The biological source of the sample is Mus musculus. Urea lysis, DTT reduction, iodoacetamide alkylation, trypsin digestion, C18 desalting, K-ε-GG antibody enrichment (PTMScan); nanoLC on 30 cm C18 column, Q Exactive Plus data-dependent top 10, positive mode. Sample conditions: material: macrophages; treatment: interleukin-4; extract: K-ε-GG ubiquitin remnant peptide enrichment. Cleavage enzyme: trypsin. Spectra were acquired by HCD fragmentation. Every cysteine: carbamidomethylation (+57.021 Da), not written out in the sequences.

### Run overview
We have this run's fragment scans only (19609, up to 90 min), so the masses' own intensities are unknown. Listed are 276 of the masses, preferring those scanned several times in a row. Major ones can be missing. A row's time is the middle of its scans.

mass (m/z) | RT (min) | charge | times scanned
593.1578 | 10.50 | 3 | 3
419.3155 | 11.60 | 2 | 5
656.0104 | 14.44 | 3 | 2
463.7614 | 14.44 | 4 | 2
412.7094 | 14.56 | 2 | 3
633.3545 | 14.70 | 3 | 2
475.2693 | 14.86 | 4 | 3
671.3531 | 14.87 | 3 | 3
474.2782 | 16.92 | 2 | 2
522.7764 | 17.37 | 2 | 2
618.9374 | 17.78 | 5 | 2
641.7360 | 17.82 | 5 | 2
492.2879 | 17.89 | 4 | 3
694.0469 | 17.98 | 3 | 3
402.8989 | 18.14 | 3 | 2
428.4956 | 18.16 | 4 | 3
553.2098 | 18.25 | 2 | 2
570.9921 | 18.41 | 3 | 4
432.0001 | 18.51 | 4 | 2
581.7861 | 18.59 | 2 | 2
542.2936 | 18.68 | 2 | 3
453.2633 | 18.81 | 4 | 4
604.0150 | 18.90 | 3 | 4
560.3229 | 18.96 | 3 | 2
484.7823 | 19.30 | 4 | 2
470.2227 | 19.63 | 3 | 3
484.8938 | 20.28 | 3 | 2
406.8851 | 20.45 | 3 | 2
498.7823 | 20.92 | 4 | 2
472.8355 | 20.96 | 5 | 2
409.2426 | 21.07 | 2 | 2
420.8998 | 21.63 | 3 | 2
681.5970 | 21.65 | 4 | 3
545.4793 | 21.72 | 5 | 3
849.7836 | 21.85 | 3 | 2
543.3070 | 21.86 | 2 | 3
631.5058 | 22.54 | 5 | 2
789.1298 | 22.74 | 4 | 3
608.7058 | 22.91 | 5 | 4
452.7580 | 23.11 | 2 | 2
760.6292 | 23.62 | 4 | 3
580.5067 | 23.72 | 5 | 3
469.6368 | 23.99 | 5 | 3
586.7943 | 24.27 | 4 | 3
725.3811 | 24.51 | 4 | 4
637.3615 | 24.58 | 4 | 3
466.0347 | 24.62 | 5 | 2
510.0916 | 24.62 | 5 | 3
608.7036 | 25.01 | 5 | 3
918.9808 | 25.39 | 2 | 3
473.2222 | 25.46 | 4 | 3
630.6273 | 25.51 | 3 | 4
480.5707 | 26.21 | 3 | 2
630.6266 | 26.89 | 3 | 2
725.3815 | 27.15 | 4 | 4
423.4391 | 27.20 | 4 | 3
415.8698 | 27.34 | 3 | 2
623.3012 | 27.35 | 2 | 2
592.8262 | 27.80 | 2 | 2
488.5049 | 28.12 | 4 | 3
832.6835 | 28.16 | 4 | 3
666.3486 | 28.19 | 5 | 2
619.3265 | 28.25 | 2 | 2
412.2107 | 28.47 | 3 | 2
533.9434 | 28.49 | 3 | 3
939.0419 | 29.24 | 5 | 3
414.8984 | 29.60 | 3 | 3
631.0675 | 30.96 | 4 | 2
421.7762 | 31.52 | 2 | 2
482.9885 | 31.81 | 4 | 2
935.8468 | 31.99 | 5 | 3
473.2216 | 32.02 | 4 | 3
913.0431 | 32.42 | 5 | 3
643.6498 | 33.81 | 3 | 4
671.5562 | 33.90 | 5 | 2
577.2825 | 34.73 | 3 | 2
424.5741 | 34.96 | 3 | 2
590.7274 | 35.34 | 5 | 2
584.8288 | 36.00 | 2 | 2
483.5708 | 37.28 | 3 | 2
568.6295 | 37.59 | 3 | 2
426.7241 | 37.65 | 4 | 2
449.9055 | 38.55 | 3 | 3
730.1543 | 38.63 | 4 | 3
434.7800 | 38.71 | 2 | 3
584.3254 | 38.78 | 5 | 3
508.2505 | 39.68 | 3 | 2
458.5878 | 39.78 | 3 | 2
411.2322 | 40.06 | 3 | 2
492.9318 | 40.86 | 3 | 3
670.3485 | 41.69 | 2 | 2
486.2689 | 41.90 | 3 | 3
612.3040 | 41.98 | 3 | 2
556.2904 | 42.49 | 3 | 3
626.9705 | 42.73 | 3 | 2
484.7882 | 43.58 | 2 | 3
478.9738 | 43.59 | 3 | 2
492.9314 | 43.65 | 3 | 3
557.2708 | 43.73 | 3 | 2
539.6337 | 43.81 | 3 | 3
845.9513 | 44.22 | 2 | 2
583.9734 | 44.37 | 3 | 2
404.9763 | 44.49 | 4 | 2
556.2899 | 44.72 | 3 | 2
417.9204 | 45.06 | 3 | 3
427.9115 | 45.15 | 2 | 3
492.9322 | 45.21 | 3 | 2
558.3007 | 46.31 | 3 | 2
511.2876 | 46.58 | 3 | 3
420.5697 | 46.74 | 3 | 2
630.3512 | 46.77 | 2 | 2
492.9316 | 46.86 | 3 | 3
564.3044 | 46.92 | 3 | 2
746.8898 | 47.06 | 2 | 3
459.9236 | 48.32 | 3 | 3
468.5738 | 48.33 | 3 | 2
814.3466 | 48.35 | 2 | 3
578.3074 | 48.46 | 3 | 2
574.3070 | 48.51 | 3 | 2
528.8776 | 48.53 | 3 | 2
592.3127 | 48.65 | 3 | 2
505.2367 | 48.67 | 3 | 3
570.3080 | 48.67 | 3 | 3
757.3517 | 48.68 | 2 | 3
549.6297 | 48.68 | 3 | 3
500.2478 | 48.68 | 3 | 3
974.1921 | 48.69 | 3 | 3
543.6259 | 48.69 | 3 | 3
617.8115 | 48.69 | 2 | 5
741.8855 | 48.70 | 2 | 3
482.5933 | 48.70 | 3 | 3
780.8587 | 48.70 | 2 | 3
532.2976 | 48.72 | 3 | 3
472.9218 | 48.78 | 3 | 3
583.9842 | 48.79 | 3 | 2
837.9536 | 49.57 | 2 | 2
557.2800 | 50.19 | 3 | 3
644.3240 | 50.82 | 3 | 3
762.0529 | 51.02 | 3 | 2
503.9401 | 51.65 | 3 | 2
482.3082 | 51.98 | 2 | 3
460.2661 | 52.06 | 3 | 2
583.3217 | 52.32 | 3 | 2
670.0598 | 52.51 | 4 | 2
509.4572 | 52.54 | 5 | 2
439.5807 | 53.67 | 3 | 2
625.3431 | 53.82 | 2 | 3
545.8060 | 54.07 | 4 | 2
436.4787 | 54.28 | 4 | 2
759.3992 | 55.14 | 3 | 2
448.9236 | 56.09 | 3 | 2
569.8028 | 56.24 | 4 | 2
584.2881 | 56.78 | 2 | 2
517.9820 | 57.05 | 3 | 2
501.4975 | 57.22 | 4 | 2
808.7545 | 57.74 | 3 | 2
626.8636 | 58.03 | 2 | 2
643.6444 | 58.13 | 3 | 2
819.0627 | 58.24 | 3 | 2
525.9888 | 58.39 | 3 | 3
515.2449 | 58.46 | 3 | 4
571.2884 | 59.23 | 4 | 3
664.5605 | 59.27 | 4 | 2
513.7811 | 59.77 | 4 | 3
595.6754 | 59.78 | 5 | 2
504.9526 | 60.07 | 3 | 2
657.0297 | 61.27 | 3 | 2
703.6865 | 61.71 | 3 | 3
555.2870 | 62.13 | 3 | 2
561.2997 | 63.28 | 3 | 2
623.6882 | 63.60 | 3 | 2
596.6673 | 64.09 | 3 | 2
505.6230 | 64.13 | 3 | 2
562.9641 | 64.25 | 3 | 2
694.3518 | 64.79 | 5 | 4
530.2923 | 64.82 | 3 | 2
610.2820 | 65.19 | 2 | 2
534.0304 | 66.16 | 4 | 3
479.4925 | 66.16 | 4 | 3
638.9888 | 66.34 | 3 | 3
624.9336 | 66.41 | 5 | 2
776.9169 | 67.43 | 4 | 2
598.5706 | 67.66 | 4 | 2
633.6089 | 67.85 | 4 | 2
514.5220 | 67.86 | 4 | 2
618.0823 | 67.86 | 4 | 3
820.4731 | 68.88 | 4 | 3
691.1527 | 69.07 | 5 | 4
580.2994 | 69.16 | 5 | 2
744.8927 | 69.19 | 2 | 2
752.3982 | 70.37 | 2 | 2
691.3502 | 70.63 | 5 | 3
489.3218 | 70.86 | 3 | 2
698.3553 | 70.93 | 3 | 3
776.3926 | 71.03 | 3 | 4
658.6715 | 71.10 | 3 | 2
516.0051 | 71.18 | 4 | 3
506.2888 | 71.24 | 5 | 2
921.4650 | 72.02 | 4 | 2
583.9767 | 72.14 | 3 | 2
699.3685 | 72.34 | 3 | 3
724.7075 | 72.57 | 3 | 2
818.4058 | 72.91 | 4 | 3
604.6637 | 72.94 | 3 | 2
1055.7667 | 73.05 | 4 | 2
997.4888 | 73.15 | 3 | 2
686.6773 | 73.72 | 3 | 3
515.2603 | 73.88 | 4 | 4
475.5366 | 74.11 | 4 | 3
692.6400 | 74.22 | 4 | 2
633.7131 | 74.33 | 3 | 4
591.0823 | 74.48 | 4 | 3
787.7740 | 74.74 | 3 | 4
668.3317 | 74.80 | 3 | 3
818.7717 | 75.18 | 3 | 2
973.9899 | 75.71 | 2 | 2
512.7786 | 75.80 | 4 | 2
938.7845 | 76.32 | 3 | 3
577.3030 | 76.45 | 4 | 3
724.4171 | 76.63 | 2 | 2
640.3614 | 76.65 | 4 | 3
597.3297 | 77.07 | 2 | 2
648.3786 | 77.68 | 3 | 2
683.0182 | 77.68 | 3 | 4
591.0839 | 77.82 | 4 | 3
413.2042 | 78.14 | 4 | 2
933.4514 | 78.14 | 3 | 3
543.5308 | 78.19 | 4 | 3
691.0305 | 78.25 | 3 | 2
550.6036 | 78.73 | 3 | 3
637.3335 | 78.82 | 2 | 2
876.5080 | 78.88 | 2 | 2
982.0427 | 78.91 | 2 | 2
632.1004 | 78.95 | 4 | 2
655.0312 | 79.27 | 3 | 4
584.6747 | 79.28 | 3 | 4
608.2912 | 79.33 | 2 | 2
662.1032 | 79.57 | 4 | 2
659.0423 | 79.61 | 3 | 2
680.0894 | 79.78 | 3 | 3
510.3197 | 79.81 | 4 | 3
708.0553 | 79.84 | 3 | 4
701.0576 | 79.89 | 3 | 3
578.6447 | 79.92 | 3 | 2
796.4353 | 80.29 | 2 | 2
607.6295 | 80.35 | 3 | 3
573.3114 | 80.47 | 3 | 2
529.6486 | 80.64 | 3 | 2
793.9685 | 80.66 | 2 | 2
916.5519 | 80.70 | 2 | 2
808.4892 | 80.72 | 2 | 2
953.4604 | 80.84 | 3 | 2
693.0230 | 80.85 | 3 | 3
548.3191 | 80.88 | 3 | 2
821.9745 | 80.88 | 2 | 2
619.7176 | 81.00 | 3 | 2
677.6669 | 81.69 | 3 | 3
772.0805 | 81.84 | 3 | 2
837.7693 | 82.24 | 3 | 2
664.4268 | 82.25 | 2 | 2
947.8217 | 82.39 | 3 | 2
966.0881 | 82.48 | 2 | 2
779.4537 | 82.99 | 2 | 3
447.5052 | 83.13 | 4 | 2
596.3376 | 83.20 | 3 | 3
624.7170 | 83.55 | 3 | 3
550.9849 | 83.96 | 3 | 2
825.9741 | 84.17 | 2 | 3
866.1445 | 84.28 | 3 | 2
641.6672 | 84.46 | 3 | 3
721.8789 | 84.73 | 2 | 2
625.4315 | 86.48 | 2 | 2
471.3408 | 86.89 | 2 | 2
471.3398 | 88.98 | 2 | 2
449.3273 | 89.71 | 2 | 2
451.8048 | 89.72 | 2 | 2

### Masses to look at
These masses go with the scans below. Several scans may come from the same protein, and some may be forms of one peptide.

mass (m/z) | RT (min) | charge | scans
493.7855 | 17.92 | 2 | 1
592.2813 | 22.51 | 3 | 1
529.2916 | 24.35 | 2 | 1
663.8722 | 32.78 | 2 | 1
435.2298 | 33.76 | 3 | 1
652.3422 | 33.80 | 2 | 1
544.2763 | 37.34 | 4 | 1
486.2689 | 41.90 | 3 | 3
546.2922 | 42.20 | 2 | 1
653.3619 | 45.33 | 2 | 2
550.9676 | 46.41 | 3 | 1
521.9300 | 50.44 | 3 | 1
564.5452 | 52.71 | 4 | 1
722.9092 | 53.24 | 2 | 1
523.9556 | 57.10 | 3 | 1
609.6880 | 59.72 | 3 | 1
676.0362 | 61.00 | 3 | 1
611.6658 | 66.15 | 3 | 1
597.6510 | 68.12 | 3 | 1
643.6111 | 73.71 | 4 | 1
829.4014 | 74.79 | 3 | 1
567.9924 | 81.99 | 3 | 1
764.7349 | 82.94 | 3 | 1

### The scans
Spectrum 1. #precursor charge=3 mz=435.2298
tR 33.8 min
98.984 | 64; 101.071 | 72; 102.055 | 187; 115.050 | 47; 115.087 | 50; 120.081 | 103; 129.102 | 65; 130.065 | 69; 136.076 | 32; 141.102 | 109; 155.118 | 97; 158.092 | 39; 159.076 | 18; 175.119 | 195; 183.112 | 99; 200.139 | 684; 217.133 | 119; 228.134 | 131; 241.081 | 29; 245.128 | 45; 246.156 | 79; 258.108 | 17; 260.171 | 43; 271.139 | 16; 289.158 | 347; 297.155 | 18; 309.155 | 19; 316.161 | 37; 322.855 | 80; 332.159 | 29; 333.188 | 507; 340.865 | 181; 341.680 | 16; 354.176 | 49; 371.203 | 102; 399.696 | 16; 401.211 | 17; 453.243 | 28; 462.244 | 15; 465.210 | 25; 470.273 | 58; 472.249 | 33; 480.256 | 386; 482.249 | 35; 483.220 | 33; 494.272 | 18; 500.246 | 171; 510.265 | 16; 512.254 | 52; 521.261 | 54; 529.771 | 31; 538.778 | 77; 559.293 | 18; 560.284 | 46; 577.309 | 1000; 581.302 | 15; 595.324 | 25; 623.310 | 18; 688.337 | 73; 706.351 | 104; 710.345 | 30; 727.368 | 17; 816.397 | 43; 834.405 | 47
Call: NIK(gg)QEPFSAR
Chance of being right: 0.99
Protein: Sterol O-acyltransferase 1 (Soat1, Q61263)
Fragment assignments:
y1+: 175.119
y2+: 246.156
y3+: 333.188
y4+: 480.256
y5+: 577.309
y5++: 289.158
y6+: 706.351
y7+: 834.405
y8++: 538.778
y9++: 595.324
b2+: 228.134
b3+: 470.273
b5+: 727.368
b8++: 529.771
y1-NH3+: 158.092
y3-NH3+: 316.161
y4-H2O+: 462.244
y5-H2O+: 559.293
y5-NH3+: 560.284
y6-H2O+: 688.337
y7-H2O+: 816.397
b3-NH3+: 453.243
b4-NH3+: 581.302
b5-NH3+: 710.345
a2+: 200.139
SA internal: 159.076
PF-CO internal: 217.133
PF internal: 245.128
QE internal: 258.108
PFS internal: 332.159
K(gg)Q internal: 371.203
K(gg)QE internal: 500.246
imm. Q: 101.071
imm. E: 102.055
imm. F: 120.081

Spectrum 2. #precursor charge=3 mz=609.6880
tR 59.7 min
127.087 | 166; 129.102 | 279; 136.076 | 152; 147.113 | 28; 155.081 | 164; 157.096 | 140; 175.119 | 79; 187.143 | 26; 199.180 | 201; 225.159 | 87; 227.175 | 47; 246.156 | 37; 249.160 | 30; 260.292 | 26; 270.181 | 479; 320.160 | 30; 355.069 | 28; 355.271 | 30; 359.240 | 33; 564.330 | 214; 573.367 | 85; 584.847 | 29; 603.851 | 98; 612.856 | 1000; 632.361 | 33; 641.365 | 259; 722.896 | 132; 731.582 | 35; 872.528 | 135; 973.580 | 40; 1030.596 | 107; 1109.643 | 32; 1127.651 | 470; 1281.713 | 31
Call: GVLLYGPPGTGK(gg)TLLAR
Chance of being right: 0.99
Protein: 26S proteasome regulatory subunit 8 (Psmc5, P62196)
Fragment assignments:
y1+: 175.119
y2+: 246.156
y3+: 359.240
y5+: 573.367
y7+: 872.528
y8+: 973.580
y9+: 1030.596
y10+: 1127.651
y10++: 564.330
y11++: 612.856
y12+: 1281.713
y12++: 641.365
y13++: 722.896
b2+: 157.096
b3+: 270.181
y10-H2O+: 1109.643
y11-H2O++: 603.851
y12-H2O++: 632.361
a2+: 129.102
GP-CO internal: 127.087
GP internal: 155.081
LL-CO internal: 199.180
LL internal: 227.175
imm. Y: 136.076

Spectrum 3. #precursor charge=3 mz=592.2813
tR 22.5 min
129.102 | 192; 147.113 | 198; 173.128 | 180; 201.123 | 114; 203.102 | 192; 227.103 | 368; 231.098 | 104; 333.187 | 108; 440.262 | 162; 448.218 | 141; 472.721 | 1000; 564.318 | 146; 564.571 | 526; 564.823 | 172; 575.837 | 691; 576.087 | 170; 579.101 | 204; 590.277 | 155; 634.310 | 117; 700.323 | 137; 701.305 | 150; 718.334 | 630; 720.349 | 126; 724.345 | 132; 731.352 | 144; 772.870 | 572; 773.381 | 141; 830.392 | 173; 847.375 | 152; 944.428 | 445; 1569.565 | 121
Call: LSK(gg)SGENPEQDEAQK with an M+1 precursor
Chance of being right: 0.90
Protein: Sterol O-acyltransferase 1 (Soat1, Q61263)
Fragment assignments:
y1+: 147.113
y5+: 590.277
y6+: 718.334
y7+: 847.375
y8+: 944.428
y8++: 472.721
b2+: 201.123
b7+: 830.392
y1-H2O+: 129.102
y6-H2O+: 700.323
y6-NH3+: 701.305
a2+: 173.128
PE internal: 227.103

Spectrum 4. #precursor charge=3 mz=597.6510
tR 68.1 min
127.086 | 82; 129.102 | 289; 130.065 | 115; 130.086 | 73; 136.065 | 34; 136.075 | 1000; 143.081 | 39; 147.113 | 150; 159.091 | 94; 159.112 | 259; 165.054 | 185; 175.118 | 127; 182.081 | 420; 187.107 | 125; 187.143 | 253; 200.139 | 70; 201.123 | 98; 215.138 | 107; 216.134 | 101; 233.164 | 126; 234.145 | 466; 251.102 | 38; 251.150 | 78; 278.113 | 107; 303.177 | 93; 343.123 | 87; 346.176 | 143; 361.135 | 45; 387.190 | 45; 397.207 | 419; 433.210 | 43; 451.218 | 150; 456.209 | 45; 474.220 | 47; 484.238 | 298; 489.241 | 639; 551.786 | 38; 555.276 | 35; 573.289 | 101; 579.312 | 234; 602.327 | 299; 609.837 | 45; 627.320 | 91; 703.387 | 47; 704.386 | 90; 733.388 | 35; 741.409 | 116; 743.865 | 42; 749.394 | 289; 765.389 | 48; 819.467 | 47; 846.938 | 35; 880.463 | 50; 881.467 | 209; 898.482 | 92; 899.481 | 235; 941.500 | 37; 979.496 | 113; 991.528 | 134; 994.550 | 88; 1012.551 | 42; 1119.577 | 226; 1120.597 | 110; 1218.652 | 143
Call: VSGSELVQK(gg)FIGEGAR
Chance of being right: 0.99
Protein: 26S proteasome regulatory subunit 8 (Psmc5, P62196)
Fragment assignments:
y1+: 175.118
y3+: 303.177
y5+: 489.241
y6+: 602.327
y7+: 749.394
y8+: 991.528
y9+: 1119.577
y10+: 1218.652
y10++: 609.837
b2+: 187.107
b6+: 573.289
y9-NH3++: 551.786
b6-H2O+: 555.276
a2+: 159.112
a3+: 216.134
SGSE internal: 361.135

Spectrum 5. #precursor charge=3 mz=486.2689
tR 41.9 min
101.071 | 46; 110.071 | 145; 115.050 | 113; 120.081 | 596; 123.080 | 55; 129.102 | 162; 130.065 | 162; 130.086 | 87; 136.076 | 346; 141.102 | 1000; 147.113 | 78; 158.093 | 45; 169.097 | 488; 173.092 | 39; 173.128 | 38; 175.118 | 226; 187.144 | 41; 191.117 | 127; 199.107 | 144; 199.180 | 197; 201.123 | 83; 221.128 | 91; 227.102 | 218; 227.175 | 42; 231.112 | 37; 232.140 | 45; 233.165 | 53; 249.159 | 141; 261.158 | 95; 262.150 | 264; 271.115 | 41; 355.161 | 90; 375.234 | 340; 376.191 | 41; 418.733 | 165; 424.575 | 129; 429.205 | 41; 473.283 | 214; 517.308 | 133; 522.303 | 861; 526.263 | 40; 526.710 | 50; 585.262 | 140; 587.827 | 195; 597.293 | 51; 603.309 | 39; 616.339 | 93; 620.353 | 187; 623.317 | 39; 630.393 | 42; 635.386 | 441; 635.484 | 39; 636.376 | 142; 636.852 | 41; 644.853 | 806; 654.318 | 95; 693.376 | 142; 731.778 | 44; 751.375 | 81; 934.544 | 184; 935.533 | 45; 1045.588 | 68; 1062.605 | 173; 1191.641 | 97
Call: APPEQGK(gg)IFISR
Chance of being right: 0.99
Protein: Sterol O-acyltransferase 1 (Soat1, Q61263)
Fragment assignments:
y1+: 175.118
y2+: 262.150
y3+: 375.234
y4+: 522.303
y5+: 635.386
y7+: 934.544
y8+: 1062.605
y9+: 1191.641
y10++: 644.853
y11++: 693.376
b2+: 169.097
y1-NH3+: 158.093
a2+: 141.102
IS-CO internal: 173.128
PE-CO internal: 199.107
IS internal: 201.123
PE internal: 227.102
IF-CO internal: 233.165
IF internal: 261.158
PEQ internal: 355.161
PEQGK(gg) internal: 654.318
PPEQGK(gg) internal: 751.375
imm. Q: 101.071
imm. F: 120.081

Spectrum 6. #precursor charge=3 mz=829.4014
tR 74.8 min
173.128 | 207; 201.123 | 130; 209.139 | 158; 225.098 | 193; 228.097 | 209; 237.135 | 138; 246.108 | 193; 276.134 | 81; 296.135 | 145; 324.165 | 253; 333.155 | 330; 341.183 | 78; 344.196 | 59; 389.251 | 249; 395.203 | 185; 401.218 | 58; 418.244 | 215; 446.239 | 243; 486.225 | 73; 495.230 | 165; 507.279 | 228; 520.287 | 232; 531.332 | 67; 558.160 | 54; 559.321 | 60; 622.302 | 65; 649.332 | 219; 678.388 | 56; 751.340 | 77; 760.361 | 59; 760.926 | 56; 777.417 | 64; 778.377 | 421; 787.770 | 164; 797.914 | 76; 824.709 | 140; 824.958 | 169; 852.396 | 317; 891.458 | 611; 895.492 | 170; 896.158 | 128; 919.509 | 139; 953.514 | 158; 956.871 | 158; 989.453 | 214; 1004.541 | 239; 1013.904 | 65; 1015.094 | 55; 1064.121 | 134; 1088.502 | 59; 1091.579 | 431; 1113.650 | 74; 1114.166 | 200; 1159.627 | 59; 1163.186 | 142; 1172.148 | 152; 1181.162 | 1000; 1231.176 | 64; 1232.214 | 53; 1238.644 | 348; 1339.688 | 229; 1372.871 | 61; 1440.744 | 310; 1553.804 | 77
Call: SASLDNGGCALTTFSILEEMK(gg)K
Chance of being right: 0.95
Protein: Sterol O-acyltransferase 1 (Soat1, Q61263)
Fragment assignments:
y2+: 389.251
y3+: 520.287
y4+: 649.332
y5+: 778.377
y6+: 891.458
y6++: 446.239
y7+: 1004.541
y8+: 1091.579
y9+: 1238.644
y10+: 1339.688
y11+: 1440.744
y12+: 1553.804
y12++: 777.417
b3+: 246.108
y5-H2O+: 760.361
b3-H2O+: 228.097
b4-H2O+: 341.183

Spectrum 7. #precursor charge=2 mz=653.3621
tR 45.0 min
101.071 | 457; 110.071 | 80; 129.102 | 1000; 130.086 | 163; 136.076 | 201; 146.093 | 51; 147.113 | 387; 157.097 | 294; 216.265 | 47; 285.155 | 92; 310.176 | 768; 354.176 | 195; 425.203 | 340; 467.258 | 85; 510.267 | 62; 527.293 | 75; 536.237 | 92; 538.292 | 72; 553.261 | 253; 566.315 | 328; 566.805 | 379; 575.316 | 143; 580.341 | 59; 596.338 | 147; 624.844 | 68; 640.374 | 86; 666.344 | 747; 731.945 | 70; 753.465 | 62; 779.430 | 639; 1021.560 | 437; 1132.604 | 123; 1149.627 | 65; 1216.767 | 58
Call: GVQK(gg)ILQDYK
Chance of being right: 0.99
Protein: ATP synthase F(1) complex catalytic subunit beta, mitochondrial (Atp5f1b, P56480)
Fragment assignments:
y1+: 147.113
y2+: 310.176
y3+: 425.203
y4+: 553.261
y5+: 666.344
y6+: 779.430
y7+: 1021.560
y8+: 1149.627
y8++: 575.316
y9++: 624.844
b2+: 157.097
b3+: 285.155
b4+: 527.293
b5+: 640.374
b6+: 753.465
y1-NH3+: 130.086
y4-NH3+: 536.237
y8-NH3+: 1132.604
y8-H2O++: 566.315
y8-NH3++: 566.805
b4-NH3+: 510.267
a2+: 129.102
imm. Q: 101.071
imm. Y: 136.076

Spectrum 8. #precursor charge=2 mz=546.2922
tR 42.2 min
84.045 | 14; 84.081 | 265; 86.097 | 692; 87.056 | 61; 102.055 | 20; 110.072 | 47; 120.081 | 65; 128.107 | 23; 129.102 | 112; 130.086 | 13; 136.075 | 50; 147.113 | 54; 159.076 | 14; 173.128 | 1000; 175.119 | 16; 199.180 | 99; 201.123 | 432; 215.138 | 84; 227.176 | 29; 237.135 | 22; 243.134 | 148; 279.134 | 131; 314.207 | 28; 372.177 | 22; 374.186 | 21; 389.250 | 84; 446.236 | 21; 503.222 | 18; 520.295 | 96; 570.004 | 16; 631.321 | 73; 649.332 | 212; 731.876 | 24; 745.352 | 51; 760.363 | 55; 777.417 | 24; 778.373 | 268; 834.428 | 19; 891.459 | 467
Compared with scan 6, the neutral mass is about 1394.61 Da lighter. Shared peaks include that scan's y2+, y3+, y4+, y5+, y6+ and y6++.
Call: SILEEMK(gg)K
Chance of being right: 0.99
Protein: Sterol O-acyltransferase 1 (Soat1, Q61263)
Fragment assignments:
y1+: 147.113
y2+: 389.250
y3+: 520.295
y4+: 649.332
y5+: 778.373
y6+: 891.459
y6++: 446.236
b2+: 201.123
b3+: 314.207
y1-H2O+: 129.102
y1-NH3+: 130.086
y4-H2O+: 631.321
y5-H2O+: 760.363
a2+: 173.128
IL-CO internal: 199.180
LE-CO internal: 215.138
IL internal: 227.176
LE internal: 243.134
LEE internal: 372.177
MK(gg) internal: 374.186
imm. E-H2O: 84.045
imm. K-NH3: 84.081
imm. L/I: 86.097
imm. E: 102.055

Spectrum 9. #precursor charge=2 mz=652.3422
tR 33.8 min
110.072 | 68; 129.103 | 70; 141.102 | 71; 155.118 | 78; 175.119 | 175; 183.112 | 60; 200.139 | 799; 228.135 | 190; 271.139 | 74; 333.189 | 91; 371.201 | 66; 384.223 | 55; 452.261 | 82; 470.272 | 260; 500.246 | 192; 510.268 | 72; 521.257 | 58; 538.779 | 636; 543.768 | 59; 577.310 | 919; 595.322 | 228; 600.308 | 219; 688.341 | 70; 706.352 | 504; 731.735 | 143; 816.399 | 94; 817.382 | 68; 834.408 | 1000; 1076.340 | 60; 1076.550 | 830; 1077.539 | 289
The same neutral mass as scan 1, at another charge and at about the same time. Recurring here: that scan's b3+, y1+, y3+, y5+, y6+, y7+, y8++ and y9++.
Call: NIK(gg)QEPFSAR
Chance of being right: 0.99
Protein: Sterol O-acyltransferase 1 (Soat1, Q61263)
Fragment assignments:
y1+: 175.119
y3+: 333.189
y5+: 577.310
y6+: 706.352
y7+: 834.408
y8+: 1076.550
y8++: 538.779
y9++: 595.322
b2+: 228.135
b3+: 470.272
y6-H2O+: 688.341
y7-H2O+: 816.399
y7-NH3+: 817.382
b3-H2O+: 452.261
b8-NH3++: 521.257
a2+: 200.139
K(gg)QE internal: 500.246

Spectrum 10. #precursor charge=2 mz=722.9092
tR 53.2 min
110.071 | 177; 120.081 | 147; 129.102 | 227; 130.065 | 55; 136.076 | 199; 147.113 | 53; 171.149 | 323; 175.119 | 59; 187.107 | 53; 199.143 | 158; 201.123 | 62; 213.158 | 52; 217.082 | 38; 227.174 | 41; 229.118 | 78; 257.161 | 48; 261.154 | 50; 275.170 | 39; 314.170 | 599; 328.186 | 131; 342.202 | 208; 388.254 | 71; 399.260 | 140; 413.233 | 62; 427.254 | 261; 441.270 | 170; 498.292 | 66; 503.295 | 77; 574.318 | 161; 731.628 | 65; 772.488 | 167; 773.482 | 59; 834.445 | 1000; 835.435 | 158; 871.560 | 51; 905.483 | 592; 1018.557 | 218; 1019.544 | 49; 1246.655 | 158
Call: VVDLLAPYAK(gg)GGK
Chance of being right: 0.99
Protein: ATP synthase F(1) complex catalytic subunit beta, mitochondrial (Atp5f1b, P56480)
Fragment assignments:
y1+: 147.113
y3+: 261.154
y4+: 503.295
y7+: 834.445
y8+: 905.483
y9+: 1018.557
b2+: 199.143
b3+: 314.170
b4+: 427.254
y1-H2O+: 129.102
y2-NH3+: 187.107
a2+: 171.149
a4+: 399.260
DL-CO internal: 201.123
LL internal: 227.174
DL internal: 229.118
VDL internal: 328.186
DLL internal: 342.202
VDLL internal: 441.270
imm. Y: 136.076

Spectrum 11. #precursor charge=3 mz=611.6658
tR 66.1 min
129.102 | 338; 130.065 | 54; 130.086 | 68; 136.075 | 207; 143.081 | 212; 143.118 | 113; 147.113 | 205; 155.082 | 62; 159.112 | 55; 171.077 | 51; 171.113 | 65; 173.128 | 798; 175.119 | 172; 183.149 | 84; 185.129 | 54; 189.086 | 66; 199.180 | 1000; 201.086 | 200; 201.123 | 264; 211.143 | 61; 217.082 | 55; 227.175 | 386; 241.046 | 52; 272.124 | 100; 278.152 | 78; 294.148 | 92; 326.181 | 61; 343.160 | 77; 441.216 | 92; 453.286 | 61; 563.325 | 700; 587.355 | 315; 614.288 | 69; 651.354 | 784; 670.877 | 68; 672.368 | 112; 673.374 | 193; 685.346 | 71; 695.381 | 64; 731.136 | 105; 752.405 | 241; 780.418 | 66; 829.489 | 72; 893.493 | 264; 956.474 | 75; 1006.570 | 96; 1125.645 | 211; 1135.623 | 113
Call: LLAAEAEELK(gg)PLFM(ox)K
Chance of being right: 0.99
Protein: Sterol O-acyltransferase 1 (Soat1, Q61263)
Fragment assignments:
y1+: 147.113
y2+: 294.148
y3+: 441.216
y5+: 651.354
y5++: 326.181
y6+: 893.493
y7+: 1006.570
y8+: 1135.623
b2+: 227.175
y1-H2O+: 129.102
y1-NH3+: 130.086
y5-CH4SO+: 587.355
y6-CH4SO+: 829.489
a2+: 199.180
AAE internal: 272.124
AAEA internal: 343.160

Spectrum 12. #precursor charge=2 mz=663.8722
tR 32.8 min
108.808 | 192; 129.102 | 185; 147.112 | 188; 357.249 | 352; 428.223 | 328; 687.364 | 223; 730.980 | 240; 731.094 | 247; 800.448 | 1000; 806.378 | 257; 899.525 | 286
Call: GQK(gg)VLDSGAPIK
Chance of being right: 0.90
Protein: ATP synthase F(1) complex catalytic subunit beta, mitochondrial (Atp5f1b, P56480)
Fragment assignments:
y1+: 147.112
y3+: 357.249
y7+: 687.364
y8+: 800.448
b3+: 428.223
y1-H2O+: 129.102

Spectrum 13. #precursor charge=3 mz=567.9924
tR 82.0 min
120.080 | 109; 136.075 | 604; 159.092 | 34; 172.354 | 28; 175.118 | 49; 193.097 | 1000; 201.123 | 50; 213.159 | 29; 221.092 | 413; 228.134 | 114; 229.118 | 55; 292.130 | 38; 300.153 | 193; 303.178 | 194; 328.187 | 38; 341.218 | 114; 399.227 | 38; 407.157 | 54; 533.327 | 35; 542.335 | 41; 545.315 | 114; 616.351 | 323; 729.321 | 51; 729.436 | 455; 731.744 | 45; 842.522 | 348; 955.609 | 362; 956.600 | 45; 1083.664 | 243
Call: GYADIVQLLLAK(gg)GAR
Chance of being right: 0.99
Protein: Osteoclast-stimulating factor 1 (Ostf1, Q62422)
Fragment assignments:
y1+: 175.118
y3+: 303.178
y4+: 545.315
y5+: 616.351
y6+: 729.436
y7+: 842.522
y8+: 955.609
y9+: 1083.664
y9++: 542.335
b2+: 221.092
b3+: 292.130
b4+: 407.157
a2+: 193.097
DI-CO internal: 201.123
IV internal: 213.159
VQ internal: 228.134
DI internal: 229.118
ADI internal: 300.153
DIV internal: 328.187
IVQ internal: 341.218
ADIV internal: 399.227
imm. Y: 136.075

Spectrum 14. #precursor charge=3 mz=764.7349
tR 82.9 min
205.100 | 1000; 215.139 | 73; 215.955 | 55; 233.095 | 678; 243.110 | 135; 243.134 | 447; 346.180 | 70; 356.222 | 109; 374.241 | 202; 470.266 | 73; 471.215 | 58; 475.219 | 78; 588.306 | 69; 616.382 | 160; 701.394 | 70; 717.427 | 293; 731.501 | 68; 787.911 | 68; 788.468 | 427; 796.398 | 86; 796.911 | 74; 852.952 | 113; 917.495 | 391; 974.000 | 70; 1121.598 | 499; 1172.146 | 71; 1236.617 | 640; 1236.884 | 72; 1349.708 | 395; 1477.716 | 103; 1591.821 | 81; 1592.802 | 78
Call: TMLELLNQLDGFEATK(gg)NIK
Chance of being right: 0.99
Protein: 26S proteasome regulatory subunit 8 (Psmc5, P62196)
Fragment assignments:
y3+: 374.241
y4+: 616.382
y5+: 717.427
y6+: 788.468
y7+: 917.495
y9+: 1121.598
y10+: 1236.617
y11+: 1349.708
y13+: 1591.821
y13++: 796.398
y14++: 852.952
y16++: 974.000
b2+: 233.095
b3+: 346.180
b4+: 475.219
b5+: 588.306
b6+: 701.394
a2+: 205.100
LE-CO internal: 215.139
NQ internal: 243.110
LE internal: 243.134

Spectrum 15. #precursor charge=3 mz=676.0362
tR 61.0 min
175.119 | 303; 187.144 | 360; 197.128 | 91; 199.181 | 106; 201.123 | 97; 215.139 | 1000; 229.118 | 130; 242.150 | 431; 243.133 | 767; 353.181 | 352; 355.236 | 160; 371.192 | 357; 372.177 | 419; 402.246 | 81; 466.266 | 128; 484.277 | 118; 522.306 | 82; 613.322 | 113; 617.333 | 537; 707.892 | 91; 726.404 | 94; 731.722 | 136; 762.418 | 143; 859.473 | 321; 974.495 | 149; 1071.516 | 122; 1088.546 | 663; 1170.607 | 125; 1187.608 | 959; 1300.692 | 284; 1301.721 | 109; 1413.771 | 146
Call: IEELQLIVNDK(gg)SQNLR
Chance of being right: 0.99
Protein: 26S proteasome regulatory subunit 8 (Psmc5, P62196)
Fragment assignments:
y1+: 175.119
y3+: 402.246
y5+: 617.333
y6+: 859.473
y7+: 974.495
y8+: 1088.546
y9+: 1187.608
y10+: 1300.692
y11+: 1413.771
b2+: 243.133
b3+: 372.177
b5+: 613.322
b6+: 726.404
y8-NH3+: 1071.516
y9-NH3+: 1170.607
y12-H2O++: 762.418
a2+: 215.139
LQ internal: 242.150
ELQ-H2O internal: 353.181
LQL internal: 355.236
ELQ internal: 371.192
ELQL internal: 484.277

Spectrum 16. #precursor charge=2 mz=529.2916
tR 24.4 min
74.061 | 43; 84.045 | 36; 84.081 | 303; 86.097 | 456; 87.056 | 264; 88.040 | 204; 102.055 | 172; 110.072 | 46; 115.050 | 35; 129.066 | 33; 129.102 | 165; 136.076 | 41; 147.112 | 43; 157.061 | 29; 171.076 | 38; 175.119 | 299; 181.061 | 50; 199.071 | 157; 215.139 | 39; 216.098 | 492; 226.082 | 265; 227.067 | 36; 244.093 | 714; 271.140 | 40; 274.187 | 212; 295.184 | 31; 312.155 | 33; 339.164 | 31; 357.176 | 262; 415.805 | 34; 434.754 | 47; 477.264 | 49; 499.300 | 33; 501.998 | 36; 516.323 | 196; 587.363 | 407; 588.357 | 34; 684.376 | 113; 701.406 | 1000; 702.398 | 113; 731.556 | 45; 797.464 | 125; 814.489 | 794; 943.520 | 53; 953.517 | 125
Call: NELNAK(gg)VR
Chance of being right: 0.99
Protein: 26S proteasome regulatory subunit 8 (Psmc5, P62196)
Fragment assignments:
y1+: 175.119
y2+: 274.187
y3+: 516.323
y4+: 587.363
y5+: 701.406
y6+: 814.489
y7+: 943.520
b2+: 244.093
b3+: 357.176
y3-NH3+: 499.300
y5-NH3+: 684.376
y6-NH3+: 797.464
b2-H2O+: 226.082
b2-NH3+: 227.067
b3-H2O+: 339.164
a1+: 87.056
a2+: 216.098
imm. E-H2O: 84.045
imm. L/I: 86.097
imm. E: 102.055

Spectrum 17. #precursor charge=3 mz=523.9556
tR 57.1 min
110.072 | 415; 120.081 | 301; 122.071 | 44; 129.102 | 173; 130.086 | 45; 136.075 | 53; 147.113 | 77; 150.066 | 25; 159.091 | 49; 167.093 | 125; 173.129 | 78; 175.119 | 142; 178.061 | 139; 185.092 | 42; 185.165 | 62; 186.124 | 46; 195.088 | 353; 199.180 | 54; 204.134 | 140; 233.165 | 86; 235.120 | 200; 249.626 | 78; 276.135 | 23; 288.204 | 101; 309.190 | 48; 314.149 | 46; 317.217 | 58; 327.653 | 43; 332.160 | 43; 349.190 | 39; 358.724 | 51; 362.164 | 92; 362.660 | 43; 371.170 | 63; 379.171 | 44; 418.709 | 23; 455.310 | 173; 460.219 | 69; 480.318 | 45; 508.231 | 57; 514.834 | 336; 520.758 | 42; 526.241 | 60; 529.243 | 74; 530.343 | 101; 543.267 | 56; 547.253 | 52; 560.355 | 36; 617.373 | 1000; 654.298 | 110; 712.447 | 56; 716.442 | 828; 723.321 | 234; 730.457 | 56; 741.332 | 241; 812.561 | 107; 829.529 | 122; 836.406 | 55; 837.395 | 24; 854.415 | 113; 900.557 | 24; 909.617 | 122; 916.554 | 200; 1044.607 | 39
Call: GHPSFQSLVSK(gg)LR
Chance of being right: 0.99
Protein: Nonsense-mediated mRNA decay factor SMG9 (Smg9, Q9DB90)
Fragment assignments:
y1+: 175.119
y2+: 288.204
y3+: 530.343
y4+: 617.373
y4++: 309.190
y5+: 716.442
y5++: 358.724
y6+: 829.529
y7+: 916.554
y8+: 1044.607
b2+: 195.088
b4+: 379.171
b5+: 526.241
b6+: 654.298
b6++: 327.653
b7+: 741.332
b7++: 371.170
b8+: 854.415
b10++: 520.758
b5-H2O+: 508.231
b7-H2O+: 723.321
b7-H2O++: 362.164
b7-NH3++: 362.660
b8-H2O+: 836.406
b8-NH3+: 837.395
b8-H2O++: 418.709
a2+: 167.093
PS internal: 185.092
FQ internal: 276.135
PSF-H2O internal: 314.149
PSF internal: 332.160
PSFQ internal: 460.219
PSFQS internal: 547.253
imm. H: 110.072
imm. F: 120.081
Likely interfering peptide: HPGLVLILGK, 2+, precursor 523.84. Ions: y1+ 147.113, y2+ 204.134, b2+ 235.120, y3+ 317.217, b7+ 730.457, y8+ 812.561, y9+ 909.617

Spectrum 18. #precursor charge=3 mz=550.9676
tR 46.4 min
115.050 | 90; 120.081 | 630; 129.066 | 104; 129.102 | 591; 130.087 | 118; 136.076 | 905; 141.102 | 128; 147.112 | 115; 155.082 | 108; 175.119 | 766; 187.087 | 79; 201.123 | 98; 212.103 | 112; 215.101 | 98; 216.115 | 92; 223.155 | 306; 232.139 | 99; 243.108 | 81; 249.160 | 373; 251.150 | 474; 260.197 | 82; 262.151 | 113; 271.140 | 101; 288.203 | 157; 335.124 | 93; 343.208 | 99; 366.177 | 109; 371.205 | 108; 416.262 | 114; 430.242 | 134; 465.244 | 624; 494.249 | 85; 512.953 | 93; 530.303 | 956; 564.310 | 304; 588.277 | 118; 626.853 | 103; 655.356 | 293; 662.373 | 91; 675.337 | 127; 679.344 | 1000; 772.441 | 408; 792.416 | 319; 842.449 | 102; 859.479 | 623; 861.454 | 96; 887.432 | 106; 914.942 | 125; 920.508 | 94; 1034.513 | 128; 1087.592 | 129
Call: HLDVVDLSK(gg)NQIR
Chance of being right: 0.99
Protein: Leucine-rich repeat-containing protein 57 (Lrrc57, Q9D1G5)
Fragment assignments:
y1+: 175.119
y2+: 288.203
y3+: 416.262
y4+: 530.303
y5+: 772.441
y6+: 859.479
y6++: 430.242
y8+: 1087.592
b2+: 251.150
b3+: 366.177
b4+: 465.244
b5+: 564.310
b6+: 679.344
b7+: 792.416
y6-NH3+: 842.449
b8-H2O+: 861.454
a2+: 223.155
LS internal: 201.123
DV internal: 215.101
NQ internal: 243.108

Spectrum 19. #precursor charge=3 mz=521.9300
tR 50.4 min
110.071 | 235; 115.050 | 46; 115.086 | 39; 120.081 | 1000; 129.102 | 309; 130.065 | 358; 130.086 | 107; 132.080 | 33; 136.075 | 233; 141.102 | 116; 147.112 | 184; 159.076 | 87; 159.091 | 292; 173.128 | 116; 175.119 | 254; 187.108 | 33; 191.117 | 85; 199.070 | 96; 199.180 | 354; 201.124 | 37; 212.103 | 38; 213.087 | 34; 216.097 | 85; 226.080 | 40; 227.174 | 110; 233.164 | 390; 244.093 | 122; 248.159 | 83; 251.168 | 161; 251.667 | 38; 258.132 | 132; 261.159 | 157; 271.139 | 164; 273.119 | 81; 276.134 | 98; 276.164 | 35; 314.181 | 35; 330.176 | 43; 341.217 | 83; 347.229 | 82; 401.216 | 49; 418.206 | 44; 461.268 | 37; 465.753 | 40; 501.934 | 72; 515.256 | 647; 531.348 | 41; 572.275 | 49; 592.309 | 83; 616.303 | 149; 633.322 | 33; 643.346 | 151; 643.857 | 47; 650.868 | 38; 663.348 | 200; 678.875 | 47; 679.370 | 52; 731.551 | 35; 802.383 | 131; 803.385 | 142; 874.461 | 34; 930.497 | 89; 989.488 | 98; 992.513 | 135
Call: NEASAVSK(gg)AMNSIK
Chance of being right: 0.90
Protein: Transcriptional regulator ATRX (Atrx, Q61687)
Fragment assignments:
y1+: 147.112
y3+: 347.229
y4+: 461.268
y5+: 592.309
y6+: 663.348
y8+: 992.513
b2+: 244.093
b6+: 572.275
y1-H2O+: 129.102
y1-NH3+: 130.086
b2-H2O+: 226.080
a2+: 216.097

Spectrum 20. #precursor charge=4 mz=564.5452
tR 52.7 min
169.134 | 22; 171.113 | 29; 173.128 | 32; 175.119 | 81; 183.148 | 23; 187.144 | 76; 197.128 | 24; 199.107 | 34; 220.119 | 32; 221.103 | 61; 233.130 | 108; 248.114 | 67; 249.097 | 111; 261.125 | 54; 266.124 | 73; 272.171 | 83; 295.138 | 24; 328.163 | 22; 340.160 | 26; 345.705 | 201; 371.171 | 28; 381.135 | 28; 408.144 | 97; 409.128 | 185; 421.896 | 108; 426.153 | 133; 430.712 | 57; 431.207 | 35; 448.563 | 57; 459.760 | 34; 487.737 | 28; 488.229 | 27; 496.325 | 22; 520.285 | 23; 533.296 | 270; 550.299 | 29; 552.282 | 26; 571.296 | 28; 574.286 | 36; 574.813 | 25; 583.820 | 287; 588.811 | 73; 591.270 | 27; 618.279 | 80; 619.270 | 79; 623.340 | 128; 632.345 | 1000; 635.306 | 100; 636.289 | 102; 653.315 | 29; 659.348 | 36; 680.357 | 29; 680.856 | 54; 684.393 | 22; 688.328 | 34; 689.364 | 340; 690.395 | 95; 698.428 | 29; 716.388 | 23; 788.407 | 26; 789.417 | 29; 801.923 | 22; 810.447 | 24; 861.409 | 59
Call: QHCPLK(gg)NPTFLDYVRPR
Chance of being right: 0.99
Protein: Sterol O-acyltransferase 1 (Soat1, Q61263)
Fragment assignments:
y1+: 175.119
y2+: 272.171
y5+: 690.395
y5++: 345.705
y7++: 459.760
y8++: 533.296
y9++: 583.820
y10++: 632.345
y10+++: 421.896
y11++: 689.364
y12++: 810.447
b2+: 266.124
b3+: 426.153
b5+: 636.289
y6-NH3+: 788.407
y9-H2O++: 574.813
y10-H2O++: 623.340
y11-H2O++: 680.357
y11-NH3++: 680.856
y12-NH3++: 801.923
b2-H2O+: 248.114
b2-NH3+: 249.097
b3-H2O+: 408.144
b3-NH3+: 409.128
b5-H2O+: 618.279
b5-NH3+: 619.270
b6-NH3+: 861.409
b6-H2O++: 430.712
b6-NH3++: 431.207
b7-H2O++: 487.737
b7-NH3++: 488.229
PT-CO internal: 171.113
PT internal: 199.107
PTFLD internal: 574.286

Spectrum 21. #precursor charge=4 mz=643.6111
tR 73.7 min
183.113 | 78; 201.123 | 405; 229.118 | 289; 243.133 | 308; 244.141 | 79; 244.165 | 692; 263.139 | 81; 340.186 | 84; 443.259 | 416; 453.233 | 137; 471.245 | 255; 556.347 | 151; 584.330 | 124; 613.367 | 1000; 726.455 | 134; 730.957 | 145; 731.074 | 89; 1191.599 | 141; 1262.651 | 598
Call: EVIELPVK(gg)HPELFEALGIAQPK
Chance of being right: 0.90
Protein: 26S proteasome regulatory subunit 8 (Psmc5, P62196)
Fragment assignments:
y2+: 244.165
y4+: 443.259
y5+: 556.347
y6+: 613.367
y7+: 726.455
b2+: 229.118
b4+: 471.245
b5+: 584.330
b4-H2O+: 453.233
a2+: 201.123
IE internal: 243.133
ELP internal: 340.186

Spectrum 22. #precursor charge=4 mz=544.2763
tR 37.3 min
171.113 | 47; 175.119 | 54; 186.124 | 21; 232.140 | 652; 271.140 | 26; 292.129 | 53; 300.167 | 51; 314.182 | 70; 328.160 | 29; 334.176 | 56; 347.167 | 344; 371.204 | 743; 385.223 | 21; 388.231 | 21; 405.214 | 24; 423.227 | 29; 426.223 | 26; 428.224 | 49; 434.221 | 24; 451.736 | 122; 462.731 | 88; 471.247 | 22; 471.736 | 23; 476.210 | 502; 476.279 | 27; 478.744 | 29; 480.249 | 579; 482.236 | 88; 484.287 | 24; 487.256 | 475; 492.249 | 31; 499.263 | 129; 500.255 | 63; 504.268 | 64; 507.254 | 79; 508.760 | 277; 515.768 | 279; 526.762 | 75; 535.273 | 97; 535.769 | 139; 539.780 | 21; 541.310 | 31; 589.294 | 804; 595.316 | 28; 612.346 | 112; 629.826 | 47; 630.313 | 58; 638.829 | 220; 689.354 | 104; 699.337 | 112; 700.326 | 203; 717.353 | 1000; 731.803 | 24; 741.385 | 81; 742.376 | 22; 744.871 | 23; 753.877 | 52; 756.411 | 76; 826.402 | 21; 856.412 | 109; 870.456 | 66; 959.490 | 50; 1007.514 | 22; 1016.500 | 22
Call: none found

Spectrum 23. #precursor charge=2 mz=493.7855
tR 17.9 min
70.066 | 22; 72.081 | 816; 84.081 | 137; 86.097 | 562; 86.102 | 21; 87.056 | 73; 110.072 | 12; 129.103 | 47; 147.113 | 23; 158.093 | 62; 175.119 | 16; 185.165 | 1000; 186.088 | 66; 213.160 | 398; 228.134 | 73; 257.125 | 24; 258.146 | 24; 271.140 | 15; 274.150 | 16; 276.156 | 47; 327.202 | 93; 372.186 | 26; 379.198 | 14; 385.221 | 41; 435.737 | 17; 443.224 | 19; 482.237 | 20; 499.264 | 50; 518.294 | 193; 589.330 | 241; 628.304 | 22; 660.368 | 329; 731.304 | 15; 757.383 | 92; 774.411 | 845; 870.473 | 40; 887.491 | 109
Call: VLNAAK(gg)EK
Chance of being right: 0.99
Protein: Sterol O-acyltransferase 1 (Soat1, Q61263)
Fragment assignments:
y1+: 147.113
y2+: 276.156
y3+: 518.294
y4+: 589.330
y5+: 660.368
y6+: 774.411
y7+: 887.491
b2+: 213.160
b3+: 327.202
y1-H2O+: 129.103
y2-H2O+: 258.146
y6-NH3+: 757.383
y6-NH3++: 379.198
y7-NH3+: 870.473
y7-NH3++: 435.737
a2+: 185.165
NA-CO internal: 158.093
NA internal: 186.088
LN internal: 228.134
NAA internal: 257.125
K(gg)E internal: 372.186
AAK(gg) internal: 385.221
AK(gg)E internal: 443.224
NAAK(gg) internal: 499.264
imm. V: 72.081
imm. K-NH3: 84.081
imm. L/I: 86.097
imm. N: 87.056

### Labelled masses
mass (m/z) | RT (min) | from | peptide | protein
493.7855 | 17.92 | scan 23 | VLNAAK(gg)EK | Soat1
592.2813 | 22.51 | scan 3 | LSK(gg)SGENPEQDEAQK with an M+1 precursor | Soat1
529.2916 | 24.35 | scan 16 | NELNAK(gg)VR | Psmc5
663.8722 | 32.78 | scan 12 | GQK(gg)VLDSGAPIK | Atp5f1b
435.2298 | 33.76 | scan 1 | NIK(gg)QEPFSAR | Soat1
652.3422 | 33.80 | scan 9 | NIK(gg)QEPFSAR | Soat1
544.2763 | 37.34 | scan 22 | not assigned | -
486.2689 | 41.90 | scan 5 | APPEQGK(gg)IFISR | Soat1
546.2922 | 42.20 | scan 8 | SILEEMK(gg)K | Soat1
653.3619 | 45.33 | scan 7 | GVQK(gg)ILQDYK | Atp5f1b
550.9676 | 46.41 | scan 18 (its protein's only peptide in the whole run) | HLDVVDLSK(gg)NQIR | Lrrc57 (rests on one peptide)
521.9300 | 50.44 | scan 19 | NEASAVSK(gg)AMNSIK | Atrx
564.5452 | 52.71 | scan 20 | QHCPLK(gg)NPTFLDYVRPR | Soat1
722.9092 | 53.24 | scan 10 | VVDLLAPYAK(gg)GGK | Atp5f1b
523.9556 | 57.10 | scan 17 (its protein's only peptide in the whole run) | GHPSFQSLVSK(gg)LR | Smg9 (rests on one peptide)
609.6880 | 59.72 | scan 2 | GVLLYGPPGTGK(gg)TLLAR | Psmc5
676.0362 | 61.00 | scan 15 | IEELQLIVNDK(gg)SQNLR | Psmc5
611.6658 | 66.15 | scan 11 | LLAAEAEELK(gg)PLFM(ox)K | Soat1
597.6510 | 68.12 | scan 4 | VSGSELVQK(gg)FIGEGAR | Psmc5
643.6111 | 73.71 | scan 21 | EVIELPVK(gg)HPELFEALGIAQPK | Psmc5
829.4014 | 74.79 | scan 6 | SASLDNGGCALTTFSILEEMK(gg)K | Soat1
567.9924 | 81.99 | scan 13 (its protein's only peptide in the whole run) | GYADIVQLLLAK(gg)GAR | Ostf1 (rests on one peptide)
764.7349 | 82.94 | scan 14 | TMLELLNQLDGFEATK(gg)NIK | Psmc5

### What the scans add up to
- Scans 1, 3, 5, 6, 8, 9, 11, 20 and 23: 8 peptides of Sterol O-acyltransferase 1 (Soat1, Q61263). These scans cover residues 7-21, 43-57, 74-95, 104-115, 268-275, 341-350 and 516-532 of its 540 residues.
- Scans 2, 4, 14, 15, 16 and 21: 6 peptides of 26S proteasome regulatory subunit 8 (Psmc5, P62196). These scans cover residues 28-43, 50-57, 163-201, 214-229 and 272-290 of its 406 residues.
- Scans 7, 10 and 12: 3 peptides of ATP synthase F(1) complex catalytic subunit beta, mitochondrial (Atp5f1b, P56480). These scans cover residues 122-133, 189-201 and 423-432 of its 529 residues.